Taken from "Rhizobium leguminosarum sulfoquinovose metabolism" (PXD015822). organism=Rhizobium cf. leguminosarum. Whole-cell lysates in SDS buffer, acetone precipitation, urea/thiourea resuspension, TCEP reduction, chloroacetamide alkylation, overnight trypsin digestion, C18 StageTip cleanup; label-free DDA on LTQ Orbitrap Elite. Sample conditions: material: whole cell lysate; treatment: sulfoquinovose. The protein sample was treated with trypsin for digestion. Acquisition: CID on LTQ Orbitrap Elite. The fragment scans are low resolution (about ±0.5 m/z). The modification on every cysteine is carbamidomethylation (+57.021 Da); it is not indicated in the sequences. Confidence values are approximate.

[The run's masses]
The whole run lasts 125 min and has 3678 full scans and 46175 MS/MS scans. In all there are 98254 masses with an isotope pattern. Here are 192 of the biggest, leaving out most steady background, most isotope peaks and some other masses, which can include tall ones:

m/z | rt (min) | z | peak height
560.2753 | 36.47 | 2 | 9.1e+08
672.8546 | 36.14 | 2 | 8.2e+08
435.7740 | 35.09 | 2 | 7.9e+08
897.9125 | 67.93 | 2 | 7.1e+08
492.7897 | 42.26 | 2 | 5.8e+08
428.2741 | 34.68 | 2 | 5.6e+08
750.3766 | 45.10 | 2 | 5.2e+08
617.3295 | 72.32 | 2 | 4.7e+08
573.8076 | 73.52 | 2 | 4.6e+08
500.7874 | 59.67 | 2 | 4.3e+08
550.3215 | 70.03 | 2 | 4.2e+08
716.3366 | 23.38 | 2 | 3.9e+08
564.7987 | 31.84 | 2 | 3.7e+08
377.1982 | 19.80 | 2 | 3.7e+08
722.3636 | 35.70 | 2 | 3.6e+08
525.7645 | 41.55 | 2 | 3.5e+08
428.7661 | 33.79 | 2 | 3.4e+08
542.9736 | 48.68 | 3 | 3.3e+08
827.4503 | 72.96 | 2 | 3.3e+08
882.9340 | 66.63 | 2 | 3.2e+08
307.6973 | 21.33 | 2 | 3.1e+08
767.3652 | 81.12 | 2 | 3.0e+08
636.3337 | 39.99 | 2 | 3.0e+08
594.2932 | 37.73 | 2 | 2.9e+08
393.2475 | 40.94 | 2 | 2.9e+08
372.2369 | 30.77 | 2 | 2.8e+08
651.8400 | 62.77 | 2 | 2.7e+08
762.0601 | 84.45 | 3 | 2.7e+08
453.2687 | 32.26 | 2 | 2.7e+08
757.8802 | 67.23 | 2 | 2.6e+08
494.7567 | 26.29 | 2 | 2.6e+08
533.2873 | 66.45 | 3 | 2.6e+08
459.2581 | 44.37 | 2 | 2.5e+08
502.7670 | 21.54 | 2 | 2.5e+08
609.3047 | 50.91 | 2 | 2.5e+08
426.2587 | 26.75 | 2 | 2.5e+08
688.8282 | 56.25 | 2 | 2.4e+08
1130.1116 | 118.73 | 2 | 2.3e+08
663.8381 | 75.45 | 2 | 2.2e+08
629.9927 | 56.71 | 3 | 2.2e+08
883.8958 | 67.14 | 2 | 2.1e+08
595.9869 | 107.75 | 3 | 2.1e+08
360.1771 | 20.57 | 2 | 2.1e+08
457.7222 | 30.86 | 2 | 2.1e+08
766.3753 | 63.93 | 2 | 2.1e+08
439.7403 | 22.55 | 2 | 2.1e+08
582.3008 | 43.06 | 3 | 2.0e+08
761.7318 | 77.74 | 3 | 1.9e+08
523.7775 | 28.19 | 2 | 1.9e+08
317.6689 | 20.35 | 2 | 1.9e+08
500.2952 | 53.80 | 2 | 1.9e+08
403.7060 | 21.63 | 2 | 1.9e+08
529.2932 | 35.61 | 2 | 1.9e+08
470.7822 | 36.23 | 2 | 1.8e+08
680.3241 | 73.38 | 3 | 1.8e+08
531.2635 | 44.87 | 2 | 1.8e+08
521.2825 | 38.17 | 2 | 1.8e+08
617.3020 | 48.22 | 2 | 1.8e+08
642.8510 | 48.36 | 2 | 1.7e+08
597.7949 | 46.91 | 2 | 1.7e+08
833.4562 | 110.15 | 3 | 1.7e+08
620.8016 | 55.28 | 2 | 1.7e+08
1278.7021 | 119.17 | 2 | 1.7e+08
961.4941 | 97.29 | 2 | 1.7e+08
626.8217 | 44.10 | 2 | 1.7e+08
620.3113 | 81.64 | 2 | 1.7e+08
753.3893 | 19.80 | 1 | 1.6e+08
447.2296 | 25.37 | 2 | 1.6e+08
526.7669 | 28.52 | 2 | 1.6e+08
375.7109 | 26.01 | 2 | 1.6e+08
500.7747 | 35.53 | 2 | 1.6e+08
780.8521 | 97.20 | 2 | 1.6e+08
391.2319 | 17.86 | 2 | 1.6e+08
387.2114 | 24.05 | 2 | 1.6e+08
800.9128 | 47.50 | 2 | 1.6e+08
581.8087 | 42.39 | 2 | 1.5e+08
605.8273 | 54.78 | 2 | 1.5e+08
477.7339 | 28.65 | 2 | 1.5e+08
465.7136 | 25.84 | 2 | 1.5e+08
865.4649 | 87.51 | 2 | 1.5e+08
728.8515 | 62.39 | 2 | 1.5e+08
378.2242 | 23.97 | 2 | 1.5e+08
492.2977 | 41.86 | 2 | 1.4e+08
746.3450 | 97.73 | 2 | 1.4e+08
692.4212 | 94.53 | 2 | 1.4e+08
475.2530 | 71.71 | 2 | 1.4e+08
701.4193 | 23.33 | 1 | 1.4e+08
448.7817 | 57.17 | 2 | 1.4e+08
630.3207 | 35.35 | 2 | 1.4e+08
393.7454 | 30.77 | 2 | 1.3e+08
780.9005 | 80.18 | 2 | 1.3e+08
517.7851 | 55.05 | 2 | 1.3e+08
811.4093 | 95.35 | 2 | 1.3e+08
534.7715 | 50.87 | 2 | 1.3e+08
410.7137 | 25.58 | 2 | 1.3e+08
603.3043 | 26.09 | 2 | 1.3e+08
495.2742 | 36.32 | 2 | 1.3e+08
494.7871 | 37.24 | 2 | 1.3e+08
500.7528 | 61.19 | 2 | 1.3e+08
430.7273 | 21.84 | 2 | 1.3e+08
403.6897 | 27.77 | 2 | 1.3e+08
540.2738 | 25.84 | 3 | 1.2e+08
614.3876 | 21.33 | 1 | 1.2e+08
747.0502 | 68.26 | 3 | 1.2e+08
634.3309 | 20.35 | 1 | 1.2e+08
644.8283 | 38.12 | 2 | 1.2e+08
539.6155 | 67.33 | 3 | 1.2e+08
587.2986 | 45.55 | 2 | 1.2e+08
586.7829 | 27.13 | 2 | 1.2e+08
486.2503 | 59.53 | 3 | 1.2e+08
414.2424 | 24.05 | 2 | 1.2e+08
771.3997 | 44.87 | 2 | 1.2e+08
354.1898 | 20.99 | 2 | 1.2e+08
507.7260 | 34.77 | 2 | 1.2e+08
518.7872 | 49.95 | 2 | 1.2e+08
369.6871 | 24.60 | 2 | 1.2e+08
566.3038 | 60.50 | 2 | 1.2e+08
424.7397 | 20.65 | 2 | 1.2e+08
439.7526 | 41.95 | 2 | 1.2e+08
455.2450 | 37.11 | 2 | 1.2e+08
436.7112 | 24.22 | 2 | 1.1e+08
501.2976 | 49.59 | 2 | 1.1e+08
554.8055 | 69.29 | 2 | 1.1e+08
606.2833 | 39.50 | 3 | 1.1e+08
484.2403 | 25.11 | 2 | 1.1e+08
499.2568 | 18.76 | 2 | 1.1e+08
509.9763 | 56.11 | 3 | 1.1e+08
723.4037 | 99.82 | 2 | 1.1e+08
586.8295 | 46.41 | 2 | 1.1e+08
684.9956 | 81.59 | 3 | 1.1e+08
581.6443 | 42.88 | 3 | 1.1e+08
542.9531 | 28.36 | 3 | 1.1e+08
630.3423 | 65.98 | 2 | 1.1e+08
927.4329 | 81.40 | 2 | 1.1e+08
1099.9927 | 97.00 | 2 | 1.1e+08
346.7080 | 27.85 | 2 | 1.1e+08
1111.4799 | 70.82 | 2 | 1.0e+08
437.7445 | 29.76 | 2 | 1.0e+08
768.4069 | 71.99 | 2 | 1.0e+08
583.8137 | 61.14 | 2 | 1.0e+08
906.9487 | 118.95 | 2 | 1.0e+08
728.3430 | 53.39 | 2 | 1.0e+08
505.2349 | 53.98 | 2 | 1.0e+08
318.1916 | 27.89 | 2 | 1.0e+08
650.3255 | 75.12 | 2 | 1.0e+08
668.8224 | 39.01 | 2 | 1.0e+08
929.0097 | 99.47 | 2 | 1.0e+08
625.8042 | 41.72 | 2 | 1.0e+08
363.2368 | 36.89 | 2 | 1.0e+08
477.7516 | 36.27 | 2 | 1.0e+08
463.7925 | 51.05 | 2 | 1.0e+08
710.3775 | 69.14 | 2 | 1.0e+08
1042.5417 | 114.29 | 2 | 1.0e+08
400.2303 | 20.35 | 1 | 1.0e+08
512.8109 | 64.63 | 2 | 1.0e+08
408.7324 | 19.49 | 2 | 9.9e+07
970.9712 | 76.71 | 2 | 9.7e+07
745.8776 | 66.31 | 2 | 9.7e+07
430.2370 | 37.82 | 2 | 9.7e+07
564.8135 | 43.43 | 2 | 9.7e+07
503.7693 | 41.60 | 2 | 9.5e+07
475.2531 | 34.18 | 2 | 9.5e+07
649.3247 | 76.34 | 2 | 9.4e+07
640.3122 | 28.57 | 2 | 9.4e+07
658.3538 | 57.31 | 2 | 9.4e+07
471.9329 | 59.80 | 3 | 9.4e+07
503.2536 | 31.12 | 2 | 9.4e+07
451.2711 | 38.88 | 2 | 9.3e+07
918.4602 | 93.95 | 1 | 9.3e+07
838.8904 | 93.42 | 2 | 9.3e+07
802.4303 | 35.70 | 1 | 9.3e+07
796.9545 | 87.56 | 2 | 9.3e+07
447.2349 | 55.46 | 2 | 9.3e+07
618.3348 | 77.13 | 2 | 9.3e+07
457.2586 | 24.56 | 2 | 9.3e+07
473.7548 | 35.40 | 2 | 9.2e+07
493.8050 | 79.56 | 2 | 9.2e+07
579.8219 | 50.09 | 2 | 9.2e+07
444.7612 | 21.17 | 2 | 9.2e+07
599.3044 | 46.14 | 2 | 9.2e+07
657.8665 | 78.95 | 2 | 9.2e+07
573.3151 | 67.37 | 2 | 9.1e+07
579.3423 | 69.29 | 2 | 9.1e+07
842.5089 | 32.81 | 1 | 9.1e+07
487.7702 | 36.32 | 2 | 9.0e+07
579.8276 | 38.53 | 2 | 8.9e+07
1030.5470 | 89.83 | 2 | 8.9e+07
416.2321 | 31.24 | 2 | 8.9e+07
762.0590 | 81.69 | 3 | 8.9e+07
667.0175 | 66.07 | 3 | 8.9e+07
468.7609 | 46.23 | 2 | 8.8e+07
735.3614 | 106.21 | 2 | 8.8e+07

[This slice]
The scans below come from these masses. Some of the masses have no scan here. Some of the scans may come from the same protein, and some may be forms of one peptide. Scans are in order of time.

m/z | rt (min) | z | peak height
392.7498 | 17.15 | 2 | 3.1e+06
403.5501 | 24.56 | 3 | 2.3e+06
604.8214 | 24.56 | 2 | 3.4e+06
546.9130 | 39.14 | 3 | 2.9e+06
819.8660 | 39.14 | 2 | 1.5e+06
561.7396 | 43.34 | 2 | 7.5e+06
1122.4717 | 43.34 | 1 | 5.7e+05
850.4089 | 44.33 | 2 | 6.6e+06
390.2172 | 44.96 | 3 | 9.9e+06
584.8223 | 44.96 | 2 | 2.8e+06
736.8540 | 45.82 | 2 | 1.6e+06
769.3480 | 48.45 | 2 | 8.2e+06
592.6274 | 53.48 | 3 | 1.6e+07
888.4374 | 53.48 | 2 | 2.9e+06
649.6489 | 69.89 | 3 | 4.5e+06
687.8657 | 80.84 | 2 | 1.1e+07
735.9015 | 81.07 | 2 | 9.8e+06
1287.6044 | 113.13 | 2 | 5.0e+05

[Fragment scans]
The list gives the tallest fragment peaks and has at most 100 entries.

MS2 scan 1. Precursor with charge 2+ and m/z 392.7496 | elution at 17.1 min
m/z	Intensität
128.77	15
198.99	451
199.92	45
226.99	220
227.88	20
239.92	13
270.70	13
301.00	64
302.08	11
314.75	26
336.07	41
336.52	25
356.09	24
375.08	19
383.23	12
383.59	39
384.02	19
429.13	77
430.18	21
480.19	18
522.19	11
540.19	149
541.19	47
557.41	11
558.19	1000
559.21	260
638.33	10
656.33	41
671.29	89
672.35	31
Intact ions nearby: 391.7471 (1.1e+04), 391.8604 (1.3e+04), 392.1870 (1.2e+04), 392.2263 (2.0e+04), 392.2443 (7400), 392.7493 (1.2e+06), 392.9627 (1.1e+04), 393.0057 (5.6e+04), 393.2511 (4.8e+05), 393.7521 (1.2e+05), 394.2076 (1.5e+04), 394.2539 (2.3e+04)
First choice: LIEKPGK (confident, 98%)
Source protein: Chaperone protein HtpG (htpG, A0A7Y2R8K5, Rhizobium laguerreae)
Matched peaks: a2+ 198.99 | b2+ 226.99 | y3+ 301.00 | y6++ 336.07 | b3+ 356.09 | prec-H2O++ 383.59 | y4+ 429.13 | y4+ iso1 430.18 | y5-H2O+ 540.19 | y5+ 558.19 | y5+ iso1 559.21 | y6+ 671.29 | y6+ iso1 672.35

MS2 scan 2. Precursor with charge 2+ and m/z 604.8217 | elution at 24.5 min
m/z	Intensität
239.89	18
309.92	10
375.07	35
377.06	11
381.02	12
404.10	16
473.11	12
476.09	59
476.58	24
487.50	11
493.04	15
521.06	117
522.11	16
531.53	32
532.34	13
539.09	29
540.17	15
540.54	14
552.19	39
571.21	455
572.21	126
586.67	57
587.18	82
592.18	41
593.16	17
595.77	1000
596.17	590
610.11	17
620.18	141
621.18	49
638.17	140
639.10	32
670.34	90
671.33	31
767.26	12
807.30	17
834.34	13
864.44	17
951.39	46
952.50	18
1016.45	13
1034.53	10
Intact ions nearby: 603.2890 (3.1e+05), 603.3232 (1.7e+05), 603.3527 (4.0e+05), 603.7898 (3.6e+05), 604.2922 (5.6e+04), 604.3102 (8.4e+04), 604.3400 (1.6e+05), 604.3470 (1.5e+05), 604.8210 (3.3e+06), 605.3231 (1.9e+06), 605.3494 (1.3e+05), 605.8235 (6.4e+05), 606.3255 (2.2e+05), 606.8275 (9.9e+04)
First choice: EQSGHVPVSIR (confident, 99%)
Source protein: Chaperone protein HtpG (htpG, A0A7Y2R8K5, Rhizobium laguerreae)
Matched peaks: y3+ 375.07 | y9++ 476.09 | b5-H2O+ 521.06 | b5+ 539.09 | y5+ 571.21 | y5+ iso1 572.21 | prec-H2O++ 595.77 | b6-H2O+ 620.18 | b6+ 638.17 | b6+ iso1 639.10 | y6+ 670.34 | y6+ iso1 671.33 | b8+ 834.34 | y9+ 951.39 | y9+ iso1 952.50

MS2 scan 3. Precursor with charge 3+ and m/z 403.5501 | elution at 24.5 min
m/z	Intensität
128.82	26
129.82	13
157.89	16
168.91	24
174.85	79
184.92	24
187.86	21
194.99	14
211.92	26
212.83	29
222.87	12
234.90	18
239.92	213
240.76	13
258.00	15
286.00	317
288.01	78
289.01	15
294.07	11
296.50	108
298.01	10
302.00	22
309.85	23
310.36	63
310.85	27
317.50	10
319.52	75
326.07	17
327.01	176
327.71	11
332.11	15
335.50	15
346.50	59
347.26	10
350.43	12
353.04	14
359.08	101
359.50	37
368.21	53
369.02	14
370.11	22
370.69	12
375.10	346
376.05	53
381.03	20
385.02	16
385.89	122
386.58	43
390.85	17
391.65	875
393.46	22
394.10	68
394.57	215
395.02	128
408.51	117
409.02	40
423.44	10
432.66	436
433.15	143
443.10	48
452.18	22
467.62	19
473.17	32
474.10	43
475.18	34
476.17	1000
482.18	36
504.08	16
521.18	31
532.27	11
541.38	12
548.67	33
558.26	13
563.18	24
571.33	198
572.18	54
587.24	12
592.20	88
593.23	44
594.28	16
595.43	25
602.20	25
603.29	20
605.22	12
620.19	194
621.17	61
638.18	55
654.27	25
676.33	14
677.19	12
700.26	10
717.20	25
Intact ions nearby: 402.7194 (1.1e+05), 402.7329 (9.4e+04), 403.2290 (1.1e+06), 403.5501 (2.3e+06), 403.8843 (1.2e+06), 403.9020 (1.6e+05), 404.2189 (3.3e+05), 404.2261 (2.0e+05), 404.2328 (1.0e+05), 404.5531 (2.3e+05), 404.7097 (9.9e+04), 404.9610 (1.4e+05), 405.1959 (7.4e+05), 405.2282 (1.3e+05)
Same neutral mass as scan 2, at another charge and at about the same time. The peaks in common include that scan's b6+, y3+, y5+ and y9++.
First choice: EQSGHVPVSIR (confident, 99%)
Source protein: Chaperone protein HtpG (htpG, A0A7Y2R8K5, Rhizobium laguerreae)
Matched peaks: b2-H2O+ 239.92 | y5++ 286.00 | y2+ 288.01 | b7-H2O++ 359.08 | y3+ 375.10 | y3+ iso1 376.05 | b8-H2O++ 408.51 | y8++ 432.66 | y4+ 474.10 | y9++ 476.17 | y5+ 571.33 | y5+ iso1 572.18 | b6-H2O+ 620.19 | b6-H2O+ iso1 621.17 | b6+ 638.18

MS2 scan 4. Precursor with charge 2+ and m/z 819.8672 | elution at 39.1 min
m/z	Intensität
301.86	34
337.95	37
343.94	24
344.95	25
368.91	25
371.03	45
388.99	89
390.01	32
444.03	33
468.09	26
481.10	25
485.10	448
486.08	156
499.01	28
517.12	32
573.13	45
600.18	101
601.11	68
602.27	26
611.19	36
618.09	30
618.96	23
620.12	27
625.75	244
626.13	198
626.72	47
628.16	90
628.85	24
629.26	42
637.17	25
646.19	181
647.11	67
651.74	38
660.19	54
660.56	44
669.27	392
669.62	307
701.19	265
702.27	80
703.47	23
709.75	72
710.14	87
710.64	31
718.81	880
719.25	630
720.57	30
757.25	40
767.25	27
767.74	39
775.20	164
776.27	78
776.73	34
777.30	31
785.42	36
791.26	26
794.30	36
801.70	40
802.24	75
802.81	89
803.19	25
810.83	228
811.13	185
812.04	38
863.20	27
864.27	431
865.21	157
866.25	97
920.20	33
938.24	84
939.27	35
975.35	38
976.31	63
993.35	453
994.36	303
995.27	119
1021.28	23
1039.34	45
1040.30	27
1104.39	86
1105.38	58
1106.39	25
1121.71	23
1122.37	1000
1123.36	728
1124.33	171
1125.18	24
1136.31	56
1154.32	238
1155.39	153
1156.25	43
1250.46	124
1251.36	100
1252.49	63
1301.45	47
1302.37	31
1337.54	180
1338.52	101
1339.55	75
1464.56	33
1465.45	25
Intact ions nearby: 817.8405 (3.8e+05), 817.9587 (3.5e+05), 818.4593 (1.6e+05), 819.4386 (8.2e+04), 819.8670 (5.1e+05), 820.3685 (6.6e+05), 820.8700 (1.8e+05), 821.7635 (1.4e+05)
First choice: SDVSKEEYTDFYR (confident, 99%)
Source protein: Chaperone protein HtpG (htpG, A0A7Y2R8K5, Rhizobium laguerreae)
Matched peaks: b4-H2O+ 371.03 | b4+ 388.99 | b4+ iso1 390.01 | y3-NH3+ 468.09 | y3+ 485.10 | y3+ iso1 486.08 | b5+ 517.12 | y4+ 600.18 | y9++ 625.75 | b6-H2O+ 628.16 | b6+ 646.19 | b6+ iso1 647.11 | y10++ 669.27 | y5+ 701.19 | y5+ iso1 702.27 | y11++ 718.81 | b7-H2O+ 757.25 | b7+ 775.20 | prec-H2O++ 810.83 | y6+ 864.27 | y6+ iso1 865.21 | b8-H2O+ 920.20 | b8+ 938.24 | b8+ iso1 939.27 | y7-H2O+ 975.35 | y7-NH3+ 976.31 | y7+ 993.35 | y7+ iso1 994.36 | b9-H2O+ 1021.28 | b9+ 1039.34 | b9+ iso1 1040.30 | y8-H2O+ 1104.39 | y8+ 1122.37 | y8+ iso1 1123.36 | b10-H2O+ 1136.31 | b10+ 1154.32 | b10+ iso1 1155.39 | y9+ 1250.46 | y9+ iso1 1251.36 | b11+ 1301.45 | b11+ iso1 1302.37 | y10+ 1337.54 | y10+ iso1 1338.52 | b12+ 1464.56 | b12+ iso1 1465.45

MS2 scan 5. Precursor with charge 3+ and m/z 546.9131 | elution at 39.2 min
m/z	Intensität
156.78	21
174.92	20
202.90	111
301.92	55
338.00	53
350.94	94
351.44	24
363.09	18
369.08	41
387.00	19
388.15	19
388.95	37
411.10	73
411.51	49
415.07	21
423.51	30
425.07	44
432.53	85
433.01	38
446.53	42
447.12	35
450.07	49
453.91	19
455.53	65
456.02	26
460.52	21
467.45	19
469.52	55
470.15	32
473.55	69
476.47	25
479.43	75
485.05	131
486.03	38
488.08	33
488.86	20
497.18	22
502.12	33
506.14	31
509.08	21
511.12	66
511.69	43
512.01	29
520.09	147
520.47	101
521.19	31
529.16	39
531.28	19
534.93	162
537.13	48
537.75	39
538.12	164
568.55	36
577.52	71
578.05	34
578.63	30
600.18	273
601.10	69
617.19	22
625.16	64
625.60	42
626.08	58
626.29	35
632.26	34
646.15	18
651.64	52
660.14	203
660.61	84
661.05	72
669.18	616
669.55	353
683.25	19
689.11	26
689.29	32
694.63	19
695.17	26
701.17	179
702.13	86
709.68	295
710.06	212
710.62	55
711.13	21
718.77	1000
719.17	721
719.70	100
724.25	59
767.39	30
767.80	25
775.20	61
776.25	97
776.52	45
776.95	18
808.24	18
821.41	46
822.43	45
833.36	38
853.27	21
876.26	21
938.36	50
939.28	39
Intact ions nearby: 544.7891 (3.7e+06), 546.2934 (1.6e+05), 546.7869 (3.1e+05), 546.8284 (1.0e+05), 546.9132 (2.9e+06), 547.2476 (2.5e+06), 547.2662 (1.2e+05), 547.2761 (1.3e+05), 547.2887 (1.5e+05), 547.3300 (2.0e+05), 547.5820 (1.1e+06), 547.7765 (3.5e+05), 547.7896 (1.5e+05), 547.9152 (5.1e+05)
Same neutral mass as scan 4, in a different charge state and at about the same time. Shared peaks include scan 4's b6+, b7+, b8+, y3+, y4+, y5+, y10++ and y11++.
First choice: SDVSKEEYTDFYR (confident, 99%)
Source protein: Chaperone protein HtpG (htpG, A0A7Y2R8K5, Rhizobium laguerreae)
Matched peaks: b2+ 202.90 | b3+ 301.92 | y2+ 338.00 | y5++ 350.94 | b4+ 388.95 | y6++ 432.53 | y3+ 485.05 | y3+ iso1 486.03 | b9++ 520.09 | y4+ 600.18 | y4+ iso1 601.10 | b6+ 646.15 | y10-H2O++ 660.14 | y10++ 669.18 | y5+ 701.17 | y5+ iso1 702.13 | y11-H2O++ 709.68 | y11++ 718.77 | b7+ 775.20 | y12++ 776.25 | b8+ 938.36

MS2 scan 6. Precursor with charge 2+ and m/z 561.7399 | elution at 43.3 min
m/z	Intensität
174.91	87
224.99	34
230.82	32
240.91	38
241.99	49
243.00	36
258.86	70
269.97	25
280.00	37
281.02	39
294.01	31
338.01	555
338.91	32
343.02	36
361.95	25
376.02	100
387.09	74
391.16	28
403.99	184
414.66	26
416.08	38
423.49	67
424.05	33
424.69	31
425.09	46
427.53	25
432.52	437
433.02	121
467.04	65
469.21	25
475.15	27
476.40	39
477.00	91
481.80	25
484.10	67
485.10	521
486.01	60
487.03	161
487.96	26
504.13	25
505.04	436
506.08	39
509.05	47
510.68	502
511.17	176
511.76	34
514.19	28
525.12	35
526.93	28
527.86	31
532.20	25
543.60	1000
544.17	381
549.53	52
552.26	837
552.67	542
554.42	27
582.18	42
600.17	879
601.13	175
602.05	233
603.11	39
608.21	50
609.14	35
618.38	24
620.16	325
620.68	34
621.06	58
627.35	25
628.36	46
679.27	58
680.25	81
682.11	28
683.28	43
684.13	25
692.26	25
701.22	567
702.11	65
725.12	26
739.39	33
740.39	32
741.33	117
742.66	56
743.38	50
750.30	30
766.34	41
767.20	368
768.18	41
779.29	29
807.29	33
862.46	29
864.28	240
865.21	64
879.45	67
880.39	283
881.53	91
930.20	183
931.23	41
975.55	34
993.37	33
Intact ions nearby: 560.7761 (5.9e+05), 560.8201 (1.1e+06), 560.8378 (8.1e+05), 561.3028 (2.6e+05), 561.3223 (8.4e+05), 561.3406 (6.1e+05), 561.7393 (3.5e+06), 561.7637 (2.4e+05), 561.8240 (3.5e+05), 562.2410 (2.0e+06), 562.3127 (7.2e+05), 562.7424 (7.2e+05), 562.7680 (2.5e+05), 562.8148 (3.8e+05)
Against scan 5, the neutral mass is about 516.25 Da lighter. Recurring here: scan 5's y2+, y3+, y4+, y5+ and y6++.
First choice: EEYTDFYR (confident, 99%)
Source protein: Chaperone protein HtpG (htpG, A0A7Y2R8K5, Rhizobium laguerreae)
Matched peaks: y1+ 174.91 | b2-H2O+ 240.91 | y2+ 338.01 | b3-H2O+ 403.99 | y6++ 432.52 | y3+ 485.10 | y3+ iso1 486.01 | b4-H2O+ 505.04 | b4-H2O+ iso1 506.08 | prec-H2O++ 552.26 | y4-H2O+ 582.18 | y4+ 600.17 | y4+ iso1 601.13 | b5-H2O+ 620.16 | y5-H2O+ 683.28 | y5+ 701.22 | y5+ iso1 702.11 | b6-H2O+ 767.20 | b6-H2O+ iso1 768.18 | y6+ 864.28 | y6+ iso1 865.21 | b7-H2O+ 930.20 | b7-H2O+ iso1 931.23 | y7+ 993.37

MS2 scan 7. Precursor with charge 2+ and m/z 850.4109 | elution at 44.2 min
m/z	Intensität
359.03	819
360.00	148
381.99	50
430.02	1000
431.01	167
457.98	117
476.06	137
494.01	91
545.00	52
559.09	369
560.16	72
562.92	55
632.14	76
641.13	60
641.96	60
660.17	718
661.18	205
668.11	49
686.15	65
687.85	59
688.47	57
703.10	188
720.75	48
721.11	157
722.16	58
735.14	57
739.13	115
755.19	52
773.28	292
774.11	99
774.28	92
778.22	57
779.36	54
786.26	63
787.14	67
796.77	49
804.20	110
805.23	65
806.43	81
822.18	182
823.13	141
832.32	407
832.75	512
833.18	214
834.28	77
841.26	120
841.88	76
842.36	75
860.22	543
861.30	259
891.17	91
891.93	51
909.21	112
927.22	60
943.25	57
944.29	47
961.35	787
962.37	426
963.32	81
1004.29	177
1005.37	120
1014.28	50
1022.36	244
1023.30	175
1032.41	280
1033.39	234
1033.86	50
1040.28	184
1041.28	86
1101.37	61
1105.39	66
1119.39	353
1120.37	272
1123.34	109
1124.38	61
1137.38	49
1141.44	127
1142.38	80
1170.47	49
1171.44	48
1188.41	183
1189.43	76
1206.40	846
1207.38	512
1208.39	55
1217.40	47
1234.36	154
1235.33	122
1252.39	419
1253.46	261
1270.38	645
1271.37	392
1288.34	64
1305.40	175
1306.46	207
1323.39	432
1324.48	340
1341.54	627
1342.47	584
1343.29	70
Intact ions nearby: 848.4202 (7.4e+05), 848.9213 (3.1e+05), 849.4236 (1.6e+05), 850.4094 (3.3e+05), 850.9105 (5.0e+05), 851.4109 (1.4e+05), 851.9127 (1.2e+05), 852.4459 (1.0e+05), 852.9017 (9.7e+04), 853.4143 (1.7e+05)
First choice: GSYSVSSATSLTEAPSR (confident, 99%)
Source protein: Chaperone protein HtpG (htpG, A0A7Y2R8K5, Rhizobium laguerreae)
Matched peaks: y3+ 359.03 | y3+ iso1 360.00 | y4+ 430.02 | y4+ iso1 431.01 | b5-H2O+ 476.06 | b5+ 494.01 | y5+ 559.09 | y6+ 660.17 | y6+ iso1 661.18 | b7+ 668.11 | b8-H2O+ 721.11 | b8-H2O+ iso1 722.16 | b8+ 739.13 | y7-H2O+ 755.19 | y7+ 773.28 | y7+ iso1 774.11 | y15++ 778.22 | b9-H2O+ 822.18 | prec-H2O++ 841.26 | y8+ 860.22 | y8+ iso1 861.30 | b10-H2O+ 909.21 | b10+ 927.22 | y9-H2O+ 943.25 | y9+ 961.35 | y9+ iso1 962.37 | y10-H2O+ 1014.28 | b11-H2O+ 1022.36 | b11-H2O+ iso1 1023.30 | y10+ 1032.41 | y10+ iso1 1033.39 | b11+ 1040.28 | b11+ iso1 1041.28 | y11-H2O+ 1101.37 | y11+ 1119.39 | y11+ iso1 1120.37 | b12-H2O+ 1123.34 | b12-H2O+ iso1 1124.38 | b12+ 1141.44 | b12+ iso1 1142.38 | y12-H2O+ 1188.41 | y12+ 1206.40 | y12+ iso1 1207.38 | b13-H2O+ 1252.39 | b13-H2O+ iso1 1253.46 | b13+ 1270.38 | b13+ iso1 1271.37 | y13+ 1305.40 | b14-H2O+ 1323.39 | b14-H2O+ iso1 1324.48 | b14+ 1341.54 | b14+ iso1 1342.47

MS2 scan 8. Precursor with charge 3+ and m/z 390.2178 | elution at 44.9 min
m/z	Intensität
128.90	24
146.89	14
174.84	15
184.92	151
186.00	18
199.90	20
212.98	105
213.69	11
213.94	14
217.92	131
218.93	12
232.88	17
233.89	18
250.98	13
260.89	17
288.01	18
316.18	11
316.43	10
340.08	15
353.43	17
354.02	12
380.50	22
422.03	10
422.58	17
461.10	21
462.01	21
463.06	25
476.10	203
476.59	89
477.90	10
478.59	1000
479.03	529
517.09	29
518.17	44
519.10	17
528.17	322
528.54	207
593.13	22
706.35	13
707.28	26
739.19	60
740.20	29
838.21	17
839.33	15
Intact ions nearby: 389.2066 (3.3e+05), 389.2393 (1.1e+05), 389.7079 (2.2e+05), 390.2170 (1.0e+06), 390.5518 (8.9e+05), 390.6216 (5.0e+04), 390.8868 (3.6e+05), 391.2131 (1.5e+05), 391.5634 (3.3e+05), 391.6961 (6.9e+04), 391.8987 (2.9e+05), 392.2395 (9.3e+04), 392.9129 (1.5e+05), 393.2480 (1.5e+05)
First choice: IVLHLMEDAK (confident, 99%)
Source protein: Chaperone protein HtpG (htpG, A0A7Y2R8K5, Rhizobium laguerreae)
Matched peaks: y1-H2O+ 128.90 | a2+ 184.92 | b2+ 212.98 | y2+ 217.92 | y4+ 462.01 | b4+ 463.06 | b8++ 476.10 | y8++ 478.59 | y9++ 528.17 | y5+ 593.13 | b6+ 707.28

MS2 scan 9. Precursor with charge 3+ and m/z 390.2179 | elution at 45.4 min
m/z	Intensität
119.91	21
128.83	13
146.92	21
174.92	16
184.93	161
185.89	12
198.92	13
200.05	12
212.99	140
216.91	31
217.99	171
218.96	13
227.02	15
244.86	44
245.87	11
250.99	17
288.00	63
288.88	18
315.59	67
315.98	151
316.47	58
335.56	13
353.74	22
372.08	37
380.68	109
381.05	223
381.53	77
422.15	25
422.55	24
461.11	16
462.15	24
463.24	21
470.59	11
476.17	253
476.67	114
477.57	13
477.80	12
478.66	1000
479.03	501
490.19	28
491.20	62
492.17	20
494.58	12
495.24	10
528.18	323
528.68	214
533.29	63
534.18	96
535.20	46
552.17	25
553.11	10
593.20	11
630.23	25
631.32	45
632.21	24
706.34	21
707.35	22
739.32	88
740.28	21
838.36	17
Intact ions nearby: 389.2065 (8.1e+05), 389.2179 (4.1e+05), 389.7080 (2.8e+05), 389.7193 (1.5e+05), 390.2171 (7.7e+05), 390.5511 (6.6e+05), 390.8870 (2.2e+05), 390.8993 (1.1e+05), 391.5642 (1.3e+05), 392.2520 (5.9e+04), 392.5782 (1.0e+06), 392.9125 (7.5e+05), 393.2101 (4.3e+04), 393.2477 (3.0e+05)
The same precursor as scan 8. Recurring here: that scan's b2+, b6+, b8++, y2+, y4+, y8++ and y9++.
First choice: IVLHLMEDAK (confident, 99%)
Source protein: Chaperone protein HtpG (htpG, A0A7Y2R8K5, Rhizobium laguerreae)
Matched peaks: y1+ 146.92 | b2+ 212.99 | y2+ 217.99 | y6++ 353.74 | y7++ 422.15 | y4+ 462.15 | b8++ 476.17 | y8++ 478.66 | y9++ 528.18 | y6+ 706.34 | b6+ 707.35

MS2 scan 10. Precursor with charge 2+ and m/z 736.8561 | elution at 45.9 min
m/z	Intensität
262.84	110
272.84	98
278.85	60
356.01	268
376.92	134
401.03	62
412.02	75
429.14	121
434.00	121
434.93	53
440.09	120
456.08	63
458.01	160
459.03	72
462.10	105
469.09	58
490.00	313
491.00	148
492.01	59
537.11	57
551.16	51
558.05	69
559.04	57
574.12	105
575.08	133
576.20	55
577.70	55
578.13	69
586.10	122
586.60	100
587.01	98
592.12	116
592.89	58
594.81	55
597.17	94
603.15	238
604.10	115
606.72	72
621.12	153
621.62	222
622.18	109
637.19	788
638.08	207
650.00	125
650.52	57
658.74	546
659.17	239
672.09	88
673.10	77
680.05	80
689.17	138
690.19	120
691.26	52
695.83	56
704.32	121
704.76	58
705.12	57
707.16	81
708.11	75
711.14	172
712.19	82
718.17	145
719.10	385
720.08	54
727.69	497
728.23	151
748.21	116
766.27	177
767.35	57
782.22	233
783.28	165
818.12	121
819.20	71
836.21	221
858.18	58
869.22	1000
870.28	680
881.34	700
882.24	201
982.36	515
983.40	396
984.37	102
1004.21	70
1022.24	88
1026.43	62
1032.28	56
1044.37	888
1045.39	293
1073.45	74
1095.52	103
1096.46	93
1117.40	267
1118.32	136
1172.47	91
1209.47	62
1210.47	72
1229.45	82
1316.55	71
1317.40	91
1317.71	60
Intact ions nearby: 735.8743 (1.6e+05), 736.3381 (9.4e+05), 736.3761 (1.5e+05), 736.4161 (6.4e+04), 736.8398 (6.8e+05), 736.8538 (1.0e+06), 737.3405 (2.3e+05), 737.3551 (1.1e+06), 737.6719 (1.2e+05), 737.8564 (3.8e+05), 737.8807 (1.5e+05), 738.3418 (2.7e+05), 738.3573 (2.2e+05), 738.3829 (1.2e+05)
First choice: GVSGQYDEPALTVH (confident, 99%)
Source protein: Chaperone protein HtpG (htpG, A0A7Y2R8K5, Rhizobium laguerreae)
Matched peaks: y3+ 356.01 | a5+ 401.03 | b5-NH3+ 412.02 | b5+ 429.14 | y4+ 469.09 | b6-H2O+ 574.12 | b6-NH3+ 575.08 | b6-NH3+ iso1 576.20 | b6+ 592.12 | y6+ 637.19 | y6+ iso1 638.08 | y12++ 658.74 | b7-H2O+ 689.17 | b7+ 707.16 | prec-H2O++ 727.69 | y7+ 766.27 | y7+ iso1 767.35 | b8-H2O+ 818.12 | b8+ 836.21 | y8+ 881.34 | y8+ iso1 882.24 | b10+ 1004.21 | y9-H2O+ 1026.43 | y9+ 1044.37 | y9+ iso1 1045.39 | b11+ 1117.40 | b11+ iso1 1118.32 | y10+ 1172.47 | y11+ 1229.45 | y12+ 1316.55 | b13+ 1317.40

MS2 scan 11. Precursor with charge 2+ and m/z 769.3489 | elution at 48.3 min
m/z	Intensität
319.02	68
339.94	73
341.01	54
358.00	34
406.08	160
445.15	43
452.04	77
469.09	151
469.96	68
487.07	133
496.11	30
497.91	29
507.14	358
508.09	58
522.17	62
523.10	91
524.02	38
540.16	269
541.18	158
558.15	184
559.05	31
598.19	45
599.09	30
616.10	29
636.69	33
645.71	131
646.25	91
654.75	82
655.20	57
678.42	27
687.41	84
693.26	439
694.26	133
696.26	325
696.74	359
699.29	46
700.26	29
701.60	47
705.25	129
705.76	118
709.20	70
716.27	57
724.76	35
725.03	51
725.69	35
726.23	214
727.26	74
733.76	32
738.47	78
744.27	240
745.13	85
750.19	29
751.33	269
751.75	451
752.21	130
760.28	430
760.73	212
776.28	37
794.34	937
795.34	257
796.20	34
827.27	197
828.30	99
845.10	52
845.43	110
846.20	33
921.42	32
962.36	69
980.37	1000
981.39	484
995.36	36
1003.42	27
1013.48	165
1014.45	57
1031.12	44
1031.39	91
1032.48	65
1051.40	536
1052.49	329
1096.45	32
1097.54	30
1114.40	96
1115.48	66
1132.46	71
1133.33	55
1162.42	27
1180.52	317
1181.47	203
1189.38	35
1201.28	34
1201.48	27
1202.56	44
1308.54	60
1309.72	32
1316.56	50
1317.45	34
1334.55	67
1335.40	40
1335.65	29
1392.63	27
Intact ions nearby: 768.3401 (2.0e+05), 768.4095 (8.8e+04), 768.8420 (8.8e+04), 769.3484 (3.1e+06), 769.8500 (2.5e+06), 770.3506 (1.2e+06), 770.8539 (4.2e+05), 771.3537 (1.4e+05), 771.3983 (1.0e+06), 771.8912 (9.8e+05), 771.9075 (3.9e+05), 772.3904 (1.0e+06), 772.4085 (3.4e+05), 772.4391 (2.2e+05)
First choice: AGTQEAWTWTSDGK (confident, 99%)
Source protein: Chaperone protein HtpG (htpG, A0A7Y2R8K5, Rhizobium laguerreae)
Matched peaks: y3+ 319.02 | b4+ 358.00 | y4+ 406.08 | b5-H2O+ 469.09 | b5+ 487.07 | y5+ 507.14 | y5+ iso1 508.09 | b6-H2O+ 540.16 | b6+ 558.15 | b6+ iso1 559.05 | y11-H2O++ 645.71 | y11++ 654.75 | y6+ 693.26 | y6+ iso1 694.26 | y12++ 705.25 | a7+ 716.27 | b7-H2O+ 726.23 | y13++ 733.76 | b7+ 744.27 | b7+ iso1 745.13 | prec-H2O++ 760.28 | y7-H2O+ 776.28 | y7+ 794.34 | y7+ iso1 795.34 | b8-H2O+ 827.27 | b8+ 845.43 | y8-H2O+ 962.36 | y8+ 980.37 | y8+ iso1 981.39 | a9+ 1003.42 | b9+ 1031.39 | b9+ iso1 1032.48 | y9+ 1051.40 | y9+ iso1 1052.49 | b10-H2O+ 1114.40 | b10+ 1132.46 | b10+ iso1 1133.33 | y10-H2O+ 1162.42 | y10+ 1180.52 | y10+ iso1 1181.47 | b11-H2O+ 1201.48 | y11+ 1308.54 | y11+ iso1 1309.72 | b12-H2O+ 1316.56 | b12+ 1334.55 | b12+ iso1 1335.40 | y12-NH3+ 1392.63

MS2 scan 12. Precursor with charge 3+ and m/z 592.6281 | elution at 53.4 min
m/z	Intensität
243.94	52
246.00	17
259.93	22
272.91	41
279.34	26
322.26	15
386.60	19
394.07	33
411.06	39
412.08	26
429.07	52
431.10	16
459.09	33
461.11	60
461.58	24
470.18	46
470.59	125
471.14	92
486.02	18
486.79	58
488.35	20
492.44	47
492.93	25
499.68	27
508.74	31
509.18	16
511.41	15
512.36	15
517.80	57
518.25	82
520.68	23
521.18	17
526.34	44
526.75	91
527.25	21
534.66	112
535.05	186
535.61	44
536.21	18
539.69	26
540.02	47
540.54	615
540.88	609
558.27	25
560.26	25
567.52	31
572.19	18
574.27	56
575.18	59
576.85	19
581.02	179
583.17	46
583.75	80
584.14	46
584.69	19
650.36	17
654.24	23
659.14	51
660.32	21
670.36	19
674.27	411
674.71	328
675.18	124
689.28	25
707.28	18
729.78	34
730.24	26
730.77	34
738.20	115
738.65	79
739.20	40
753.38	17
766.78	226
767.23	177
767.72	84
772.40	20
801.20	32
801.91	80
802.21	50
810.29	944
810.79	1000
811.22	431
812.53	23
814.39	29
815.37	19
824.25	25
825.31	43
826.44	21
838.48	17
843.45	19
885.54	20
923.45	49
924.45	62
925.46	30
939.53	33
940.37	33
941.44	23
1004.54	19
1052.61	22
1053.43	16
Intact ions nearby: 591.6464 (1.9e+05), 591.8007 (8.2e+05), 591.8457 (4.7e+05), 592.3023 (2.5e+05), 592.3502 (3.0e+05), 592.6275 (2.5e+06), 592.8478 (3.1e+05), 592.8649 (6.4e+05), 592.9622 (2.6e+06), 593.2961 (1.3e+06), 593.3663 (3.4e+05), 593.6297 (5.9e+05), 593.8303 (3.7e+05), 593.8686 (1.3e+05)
First choice: GVSGQYDEPALTVHFR (confident, 99%)
Source protein: Chaperone protein HtpG (htpG, A0A7Y2R8K5, Rhizobium laguerreae)
Matched peaks: b5+ 429.07 | y8++ 470.59 | y9-NH3++ or y9-H2O++ 526.75 | y14+++ 540.88 | y4+ 558.27 | y10-H2O++ 583.75 | y11++ 674.27 | y12++ 738.20 | y13++ 766.78 | y14++ 810.79

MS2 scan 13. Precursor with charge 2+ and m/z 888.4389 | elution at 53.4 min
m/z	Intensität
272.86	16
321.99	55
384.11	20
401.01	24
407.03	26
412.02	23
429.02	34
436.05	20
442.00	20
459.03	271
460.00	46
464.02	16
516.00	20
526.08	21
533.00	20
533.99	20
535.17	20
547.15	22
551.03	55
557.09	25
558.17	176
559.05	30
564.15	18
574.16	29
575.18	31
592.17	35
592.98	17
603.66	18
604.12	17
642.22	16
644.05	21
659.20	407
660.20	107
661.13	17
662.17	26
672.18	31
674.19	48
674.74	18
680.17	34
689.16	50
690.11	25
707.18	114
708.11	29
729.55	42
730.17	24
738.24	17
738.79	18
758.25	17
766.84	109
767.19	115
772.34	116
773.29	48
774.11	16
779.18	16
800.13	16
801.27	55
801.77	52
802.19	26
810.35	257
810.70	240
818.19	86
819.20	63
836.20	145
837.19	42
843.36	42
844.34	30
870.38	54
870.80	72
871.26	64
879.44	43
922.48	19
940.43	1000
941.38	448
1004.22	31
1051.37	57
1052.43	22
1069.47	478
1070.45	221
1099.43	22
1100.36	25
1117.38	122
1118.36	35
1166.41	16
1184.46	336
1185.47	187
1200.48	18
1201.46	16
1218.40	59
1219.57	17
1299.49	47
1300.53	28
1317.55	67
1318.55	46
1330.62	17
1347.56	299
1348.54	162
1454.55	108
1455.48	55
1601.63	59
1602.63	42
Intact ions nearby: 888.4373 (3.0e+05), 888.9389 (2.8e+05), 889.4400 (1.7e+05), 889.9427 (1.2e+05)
Same neutral mass as scan 12, in a different charge state and at about the same time. Recurring here: that scan's b5+, y4+, y11++, y13++ and y14++.
First choice: GVSGQYDEPALTVHFR (confident, 99%)
Source protein: Chaperone protein HtpG (htpG, A0A7Y2R8K5, Rhizobium laguerreae)
Matched peaks: y2+ 321.99 | a5+ 401.01 | b5-NH3+ 412.02 | b5+ 429.02 | y3-NH3+ 442.00 | y3+ 459.03 | y3+ iso1 460.00 | y9++ 535.17 | y4+ 558.17 | y4+ iso1 559.05 | b6-H2O+ 574.16 | b6-NH3+ 575.18 | b6+ 592.17 | b6+ iso1 592.98 | y5+ 659.20 | y5+ iso1 660.20 | y11++ 674.19 | b7-H2O+ 689.16 | b7+ 707.18 | b7+ iso1 708.11 | y13++ 767.19 | y6+ 772.34 | y6+ iso1 773.29 | y14++ 810.35 | b8-H2O+ 818.19 | b8+ 836.20 | b8+ iso1 837.19 | y7+ 843.36 | prec-H2O++ 879.44 | y8+ 940.43 | y8+ iso1 941.38 | b10+ 1004.22 | y9-H2O+ 1051.37 | y9+ 1069.47 | y9+ iso1 1070.45 | b11-H2O+ 1099.43 | b11-NH3+ 1100.36 | b11+ 1117.38 | b11+ iso1 1118.36 | y10+ 1184.46 | y10+ iso1 1185.47 | b12-H2O+ 1200.48 | b12+ 1218.40 | b12+ iso1 1219.57 | b13-H2O+ 1299.49 | b13+ 1317.55 | b13+ iso1 1318.55 | y11+ 1347.56 | y11+ iso1 1348.54 | b14+ 1454.55 | b14+ iso1 1455.48

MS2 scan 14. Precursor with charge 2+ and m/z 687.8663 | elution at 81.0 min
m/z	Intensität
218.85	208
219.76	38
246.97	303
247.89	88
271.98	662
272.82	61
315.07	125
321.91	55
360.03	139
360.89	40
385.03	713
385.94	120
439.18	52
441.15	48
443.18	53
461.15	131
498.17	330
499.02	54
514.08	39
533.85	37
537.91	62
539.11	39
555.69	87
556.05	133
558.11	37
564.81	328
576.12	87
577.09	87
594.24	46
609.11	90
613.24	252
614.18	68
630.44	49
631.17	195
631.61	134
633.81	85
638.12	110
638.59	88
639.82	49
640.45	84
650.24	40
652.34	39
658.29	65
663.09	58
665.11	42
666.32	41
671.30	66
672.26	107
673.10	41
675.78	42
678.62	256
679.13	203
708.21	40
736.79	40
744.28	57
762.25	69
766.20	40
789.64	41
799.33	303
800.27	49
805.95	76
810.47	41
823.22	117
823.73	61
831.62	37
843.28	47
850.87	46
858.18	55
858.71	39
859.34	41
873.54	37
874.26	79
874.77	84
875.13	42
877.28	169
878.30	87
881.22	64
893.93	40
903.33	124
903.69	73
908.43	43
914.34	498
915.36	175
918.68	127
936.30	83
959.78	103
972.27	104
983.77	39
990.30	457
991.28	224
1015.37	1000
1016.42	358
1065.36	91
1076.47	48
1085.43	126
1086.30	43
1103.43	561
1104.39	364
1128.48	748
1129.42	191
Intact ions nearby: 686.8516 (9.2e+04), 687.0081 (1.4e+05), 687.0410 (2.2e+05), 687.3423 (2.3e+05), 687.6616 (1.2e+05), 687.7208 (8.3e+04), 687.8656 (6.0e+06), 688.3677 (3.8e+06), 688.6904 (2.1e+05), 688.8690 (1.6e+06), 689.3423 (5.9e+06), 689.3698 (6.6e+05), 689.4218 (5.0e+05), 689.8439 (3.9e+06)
First choice: VFITDDADLLPR (confident, 99%)
Source protein: Chaperone protein HtpG (htpG, A0A7Y2R8K5, Rhizobium laguerreae)
Matched peaks: b2+ 246.97 | y2+ 271.98 | b3+ 360.03 | b3+ iso1 360.89 | y3+ 385.03 | y3+ iso1 385.94 | b4-H2O+ 443.18 | b4+ 461.15 | y4+ 498.17 | y4+ iso1 499.02 | b5-H2O+ 558.11 | y10++ 564.81 | b5+ 576.12 | y5+ 613.24 | y5+ iso1 614.18 | y11++ 638.12 | prec-H2O++ 678.62 | b7-H2O+ 744.28 | b7+ 762.25 | y7+ 799.33 | y7+ iso1 800.27 | b8+ 877.28 | b8+ iso1 878.30 | y8+ 914.34 | y8+ iso1 915.36 | b9-H2O+ 972.27 | b9+ 990.30 | b9+ iso1 991.28 | y9+ 1015.37 | y9+ iso1 1016.42 | b10-H2O+ 1085.43 | b10-H2O+ iso1 1086.30 | b10+ 1103.43 | b10+ iso1 1104.39 | y10+ 1128.48 | y10+ iso1 1129.42

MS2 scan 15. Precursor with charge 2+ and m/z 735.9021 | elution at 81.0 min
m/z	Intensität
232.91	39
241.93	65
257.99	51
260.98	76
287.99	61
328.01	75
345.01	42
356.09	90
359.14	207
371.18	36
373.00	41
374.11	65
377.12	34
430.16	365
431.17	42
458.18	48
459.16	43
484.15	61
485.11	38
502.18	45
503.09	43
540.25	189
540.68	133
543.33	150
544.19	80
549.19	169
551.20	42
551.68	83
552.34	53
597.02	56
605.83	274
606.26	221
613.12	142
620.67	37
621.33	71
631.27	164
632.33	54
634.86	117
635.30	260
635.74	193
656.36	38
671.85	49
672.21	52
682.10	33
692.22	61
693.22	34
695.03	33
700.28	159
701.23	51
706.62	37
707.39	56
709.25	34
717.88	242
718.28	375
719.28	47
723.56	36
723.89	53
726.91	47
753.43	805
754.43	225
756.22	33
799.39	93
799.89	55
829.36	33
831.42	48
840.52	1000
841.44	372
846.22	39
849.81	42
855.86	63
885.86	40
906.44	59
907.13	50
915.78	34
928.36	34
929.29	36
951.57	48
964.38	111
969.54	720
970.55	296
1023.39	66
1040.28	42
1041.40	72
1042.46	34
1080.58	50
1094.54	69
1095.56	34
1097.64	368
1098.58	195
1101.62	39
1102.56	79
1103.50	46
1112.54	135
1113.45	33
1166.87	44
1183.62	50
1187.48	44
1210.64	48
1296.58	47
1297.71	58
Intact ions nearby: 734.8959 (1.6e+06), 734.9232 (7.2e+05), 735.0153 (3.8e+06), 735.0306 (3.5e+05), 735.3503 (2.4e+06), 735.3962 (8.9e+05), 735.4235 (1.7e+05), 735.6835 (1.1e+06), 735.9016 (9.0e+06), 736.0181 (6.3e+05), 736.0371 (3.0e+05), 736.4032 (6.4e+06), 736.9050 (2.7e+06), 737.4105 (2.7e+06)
First choice: EMIQESPILAAIR (confident, 99%)
Source protein: Chaperone protein HtpG (htpG, A0A7Y2R8K5, Rhizobium laguerreae)
Matched peaks: b2+ 260.98 | b3-H2O+ 356.09 | y3+ 359.14 | b3+ 374.11 | y4+ 430.16 | y4+ iso1 431.17 | b4-H2O+ 484.15 | b4+ 502.18 | y10-H2O++ 540.25 | y5+ 543.33 | y10++ 549.19 | y11++ 605.83 | b5-H2O+ 613.12 | b5+ 631.27 | b5+ iso1 632.33 | y6+ 656.36 | b6-H2O+ 700.28 | b6+ 718.28 | b6+ iso1 719.28 | y7+ 753.43 | y7+ iso1 754.43 | y8+ 840.52 | y8+ iso1 841.44 | b8+ 928.36 | y9-H2O+ 951.57 | y9+ 969.54 | y9+ iso1 970.55 | b9-H2O+ 1023.39 | y10-NH3+ 1080.58 | b10-H2O+ 1094.54 | y10+ 1097.64 | y10+ iso1 1098.58 | b10+ 1112.54 | b10+ iso1 1113.45 | b11+ 1183.62 | y11+ 1210.64 | b12+ 1296.58

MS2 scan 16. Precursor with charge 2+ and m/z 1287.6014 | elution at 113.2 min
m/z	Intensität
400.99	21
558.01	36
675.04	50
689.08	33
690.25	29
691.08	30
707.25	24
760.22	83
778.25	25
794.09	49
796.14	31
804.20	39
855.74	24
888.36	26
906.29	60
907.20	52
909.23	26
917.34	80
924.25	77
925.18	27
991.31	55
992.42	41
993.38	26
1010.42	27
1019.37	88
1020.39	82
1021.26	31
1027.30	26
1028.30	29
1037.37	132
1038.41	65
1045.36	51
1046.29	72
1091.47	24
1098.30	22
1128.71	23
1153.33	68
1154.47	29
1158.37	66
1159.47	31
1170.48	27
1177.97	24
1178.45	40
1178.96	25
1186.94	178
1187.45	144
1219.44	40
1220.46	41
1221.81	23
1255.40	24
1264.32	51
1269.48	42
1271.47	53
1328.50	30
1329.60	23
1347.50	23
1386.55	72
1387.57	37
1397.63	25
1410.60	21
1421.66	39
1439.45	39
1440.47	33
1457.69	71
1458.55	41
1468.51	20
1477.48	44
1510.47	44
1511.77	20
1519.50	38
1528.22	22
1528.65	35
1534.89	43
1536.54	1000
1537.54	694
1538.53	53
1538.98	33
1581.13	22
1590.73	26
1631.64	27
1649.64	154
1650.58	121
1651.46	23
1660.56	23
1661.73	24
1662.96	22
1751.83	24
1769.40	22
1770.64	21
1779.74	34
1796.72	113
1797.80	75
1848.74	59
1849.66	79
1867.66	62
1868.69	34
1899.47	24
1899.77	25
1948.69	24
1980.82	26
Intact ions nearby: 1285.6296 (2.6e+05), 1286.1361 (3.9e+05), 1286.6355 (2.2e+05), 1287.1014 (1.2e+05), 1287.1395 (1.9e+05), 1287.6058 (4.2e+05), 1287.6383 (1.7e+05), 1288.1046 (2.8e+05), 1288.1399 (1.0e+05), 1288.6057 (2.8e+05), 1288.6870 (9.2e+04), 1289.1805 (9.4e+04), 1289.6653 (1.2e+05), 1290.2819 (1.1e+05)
First choice: QEYTALAFIPGTQPFDMFDPER selected as M+1 (confident, 98%)
Source protein: Chaperone protein HtpG (htpG, A0A7Y2R8K5, Rhizobium laguerreae)
Matched peaks: y3+ 400.99 | b6-NH3+ 689.08 | b7-NH3+ 760.22 | b8-H2O+ 906.29 | y7+ 909.23 | b8+ 924.25 | b8+ iso1 925.18 | b9-H2O+ 1019.37 | b9+ 1037.37 | b9+ iso1 1038.41 | y9+ 1153.33 | y9+ iso1 1154.47 | y20++ 1158.37 | y12+ 1439.45 | y12+ iso1 1440.47 | y13-NH3+ 1519.50 | y13+ 1536.54 | y13+ iso1 1537.54 | y14-H2O+ 1631.64 | y14+ 1649.64 | y14+ iso1 1650.58 | b16+ 1779.74 | y15+ 1796.72 | y15+ iso1 1797.80 | y16-H2O+ 1849.66 | y16+ 1867.66 | y16+ iso1 1868.69 | y17+ 1980.82

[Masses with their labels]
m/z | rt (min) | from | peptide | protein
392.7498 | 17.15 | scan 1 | LIEKPGK | htpG
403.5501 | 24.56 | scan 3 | EQSGHVPVSIR | htpG
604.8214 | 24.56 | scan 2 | EQSGHVPVSIR | htpG
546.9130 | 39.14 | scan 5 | SDVSKEEYTDFYR | htpG
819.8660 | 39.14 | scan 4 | SDVSKEEYTDFYR | htpG
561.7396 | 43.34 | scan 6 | EEYTDFYR | htpG
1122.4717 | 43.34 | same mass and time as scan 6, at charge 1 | EEYTDFYR | htpG
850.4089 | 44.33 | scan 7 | GSYSVSSATSLTEAPSR | htpG
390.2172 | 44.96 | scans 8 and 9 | IVLHLMEDAK | htpG
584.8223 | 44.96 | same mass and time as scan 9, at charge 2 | IVLHLMEDAK | htpG
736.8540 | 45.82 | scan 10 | GVSGQYDEPALTVH | htpG
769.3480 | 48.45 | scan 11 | AGTQEAWTWTSDGK | htpG
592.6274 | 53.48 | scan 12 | GVSGQYDEPALTVHFR | htpG
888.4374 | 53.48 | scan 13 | GVSGQYDEPALTVHFR | htpG
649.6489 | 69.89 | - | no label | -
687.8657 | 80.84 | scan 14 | VFITDDADLLPR | htpG
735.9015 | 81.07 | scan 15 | EMIQESPILAAIR | htpG
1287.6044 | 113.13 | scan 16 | QEYTALAFIPGTQPFDMFDPER selected as M+1 | htpG

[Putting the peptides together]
- Scans 1, 2, 3, 4, 5, 6, 7, 8, 9, 10, 11, 12, 13, 14, 15 and 16: 12 peptides of Chaperone protein HtpG (htpG, A0A7Y2R8K5, Rhizobium laguerreae). These scans cover residues 150-180, 184-193, 207-224, 241-269, 274-295, 306-317 and 338-350 of its 629 residues.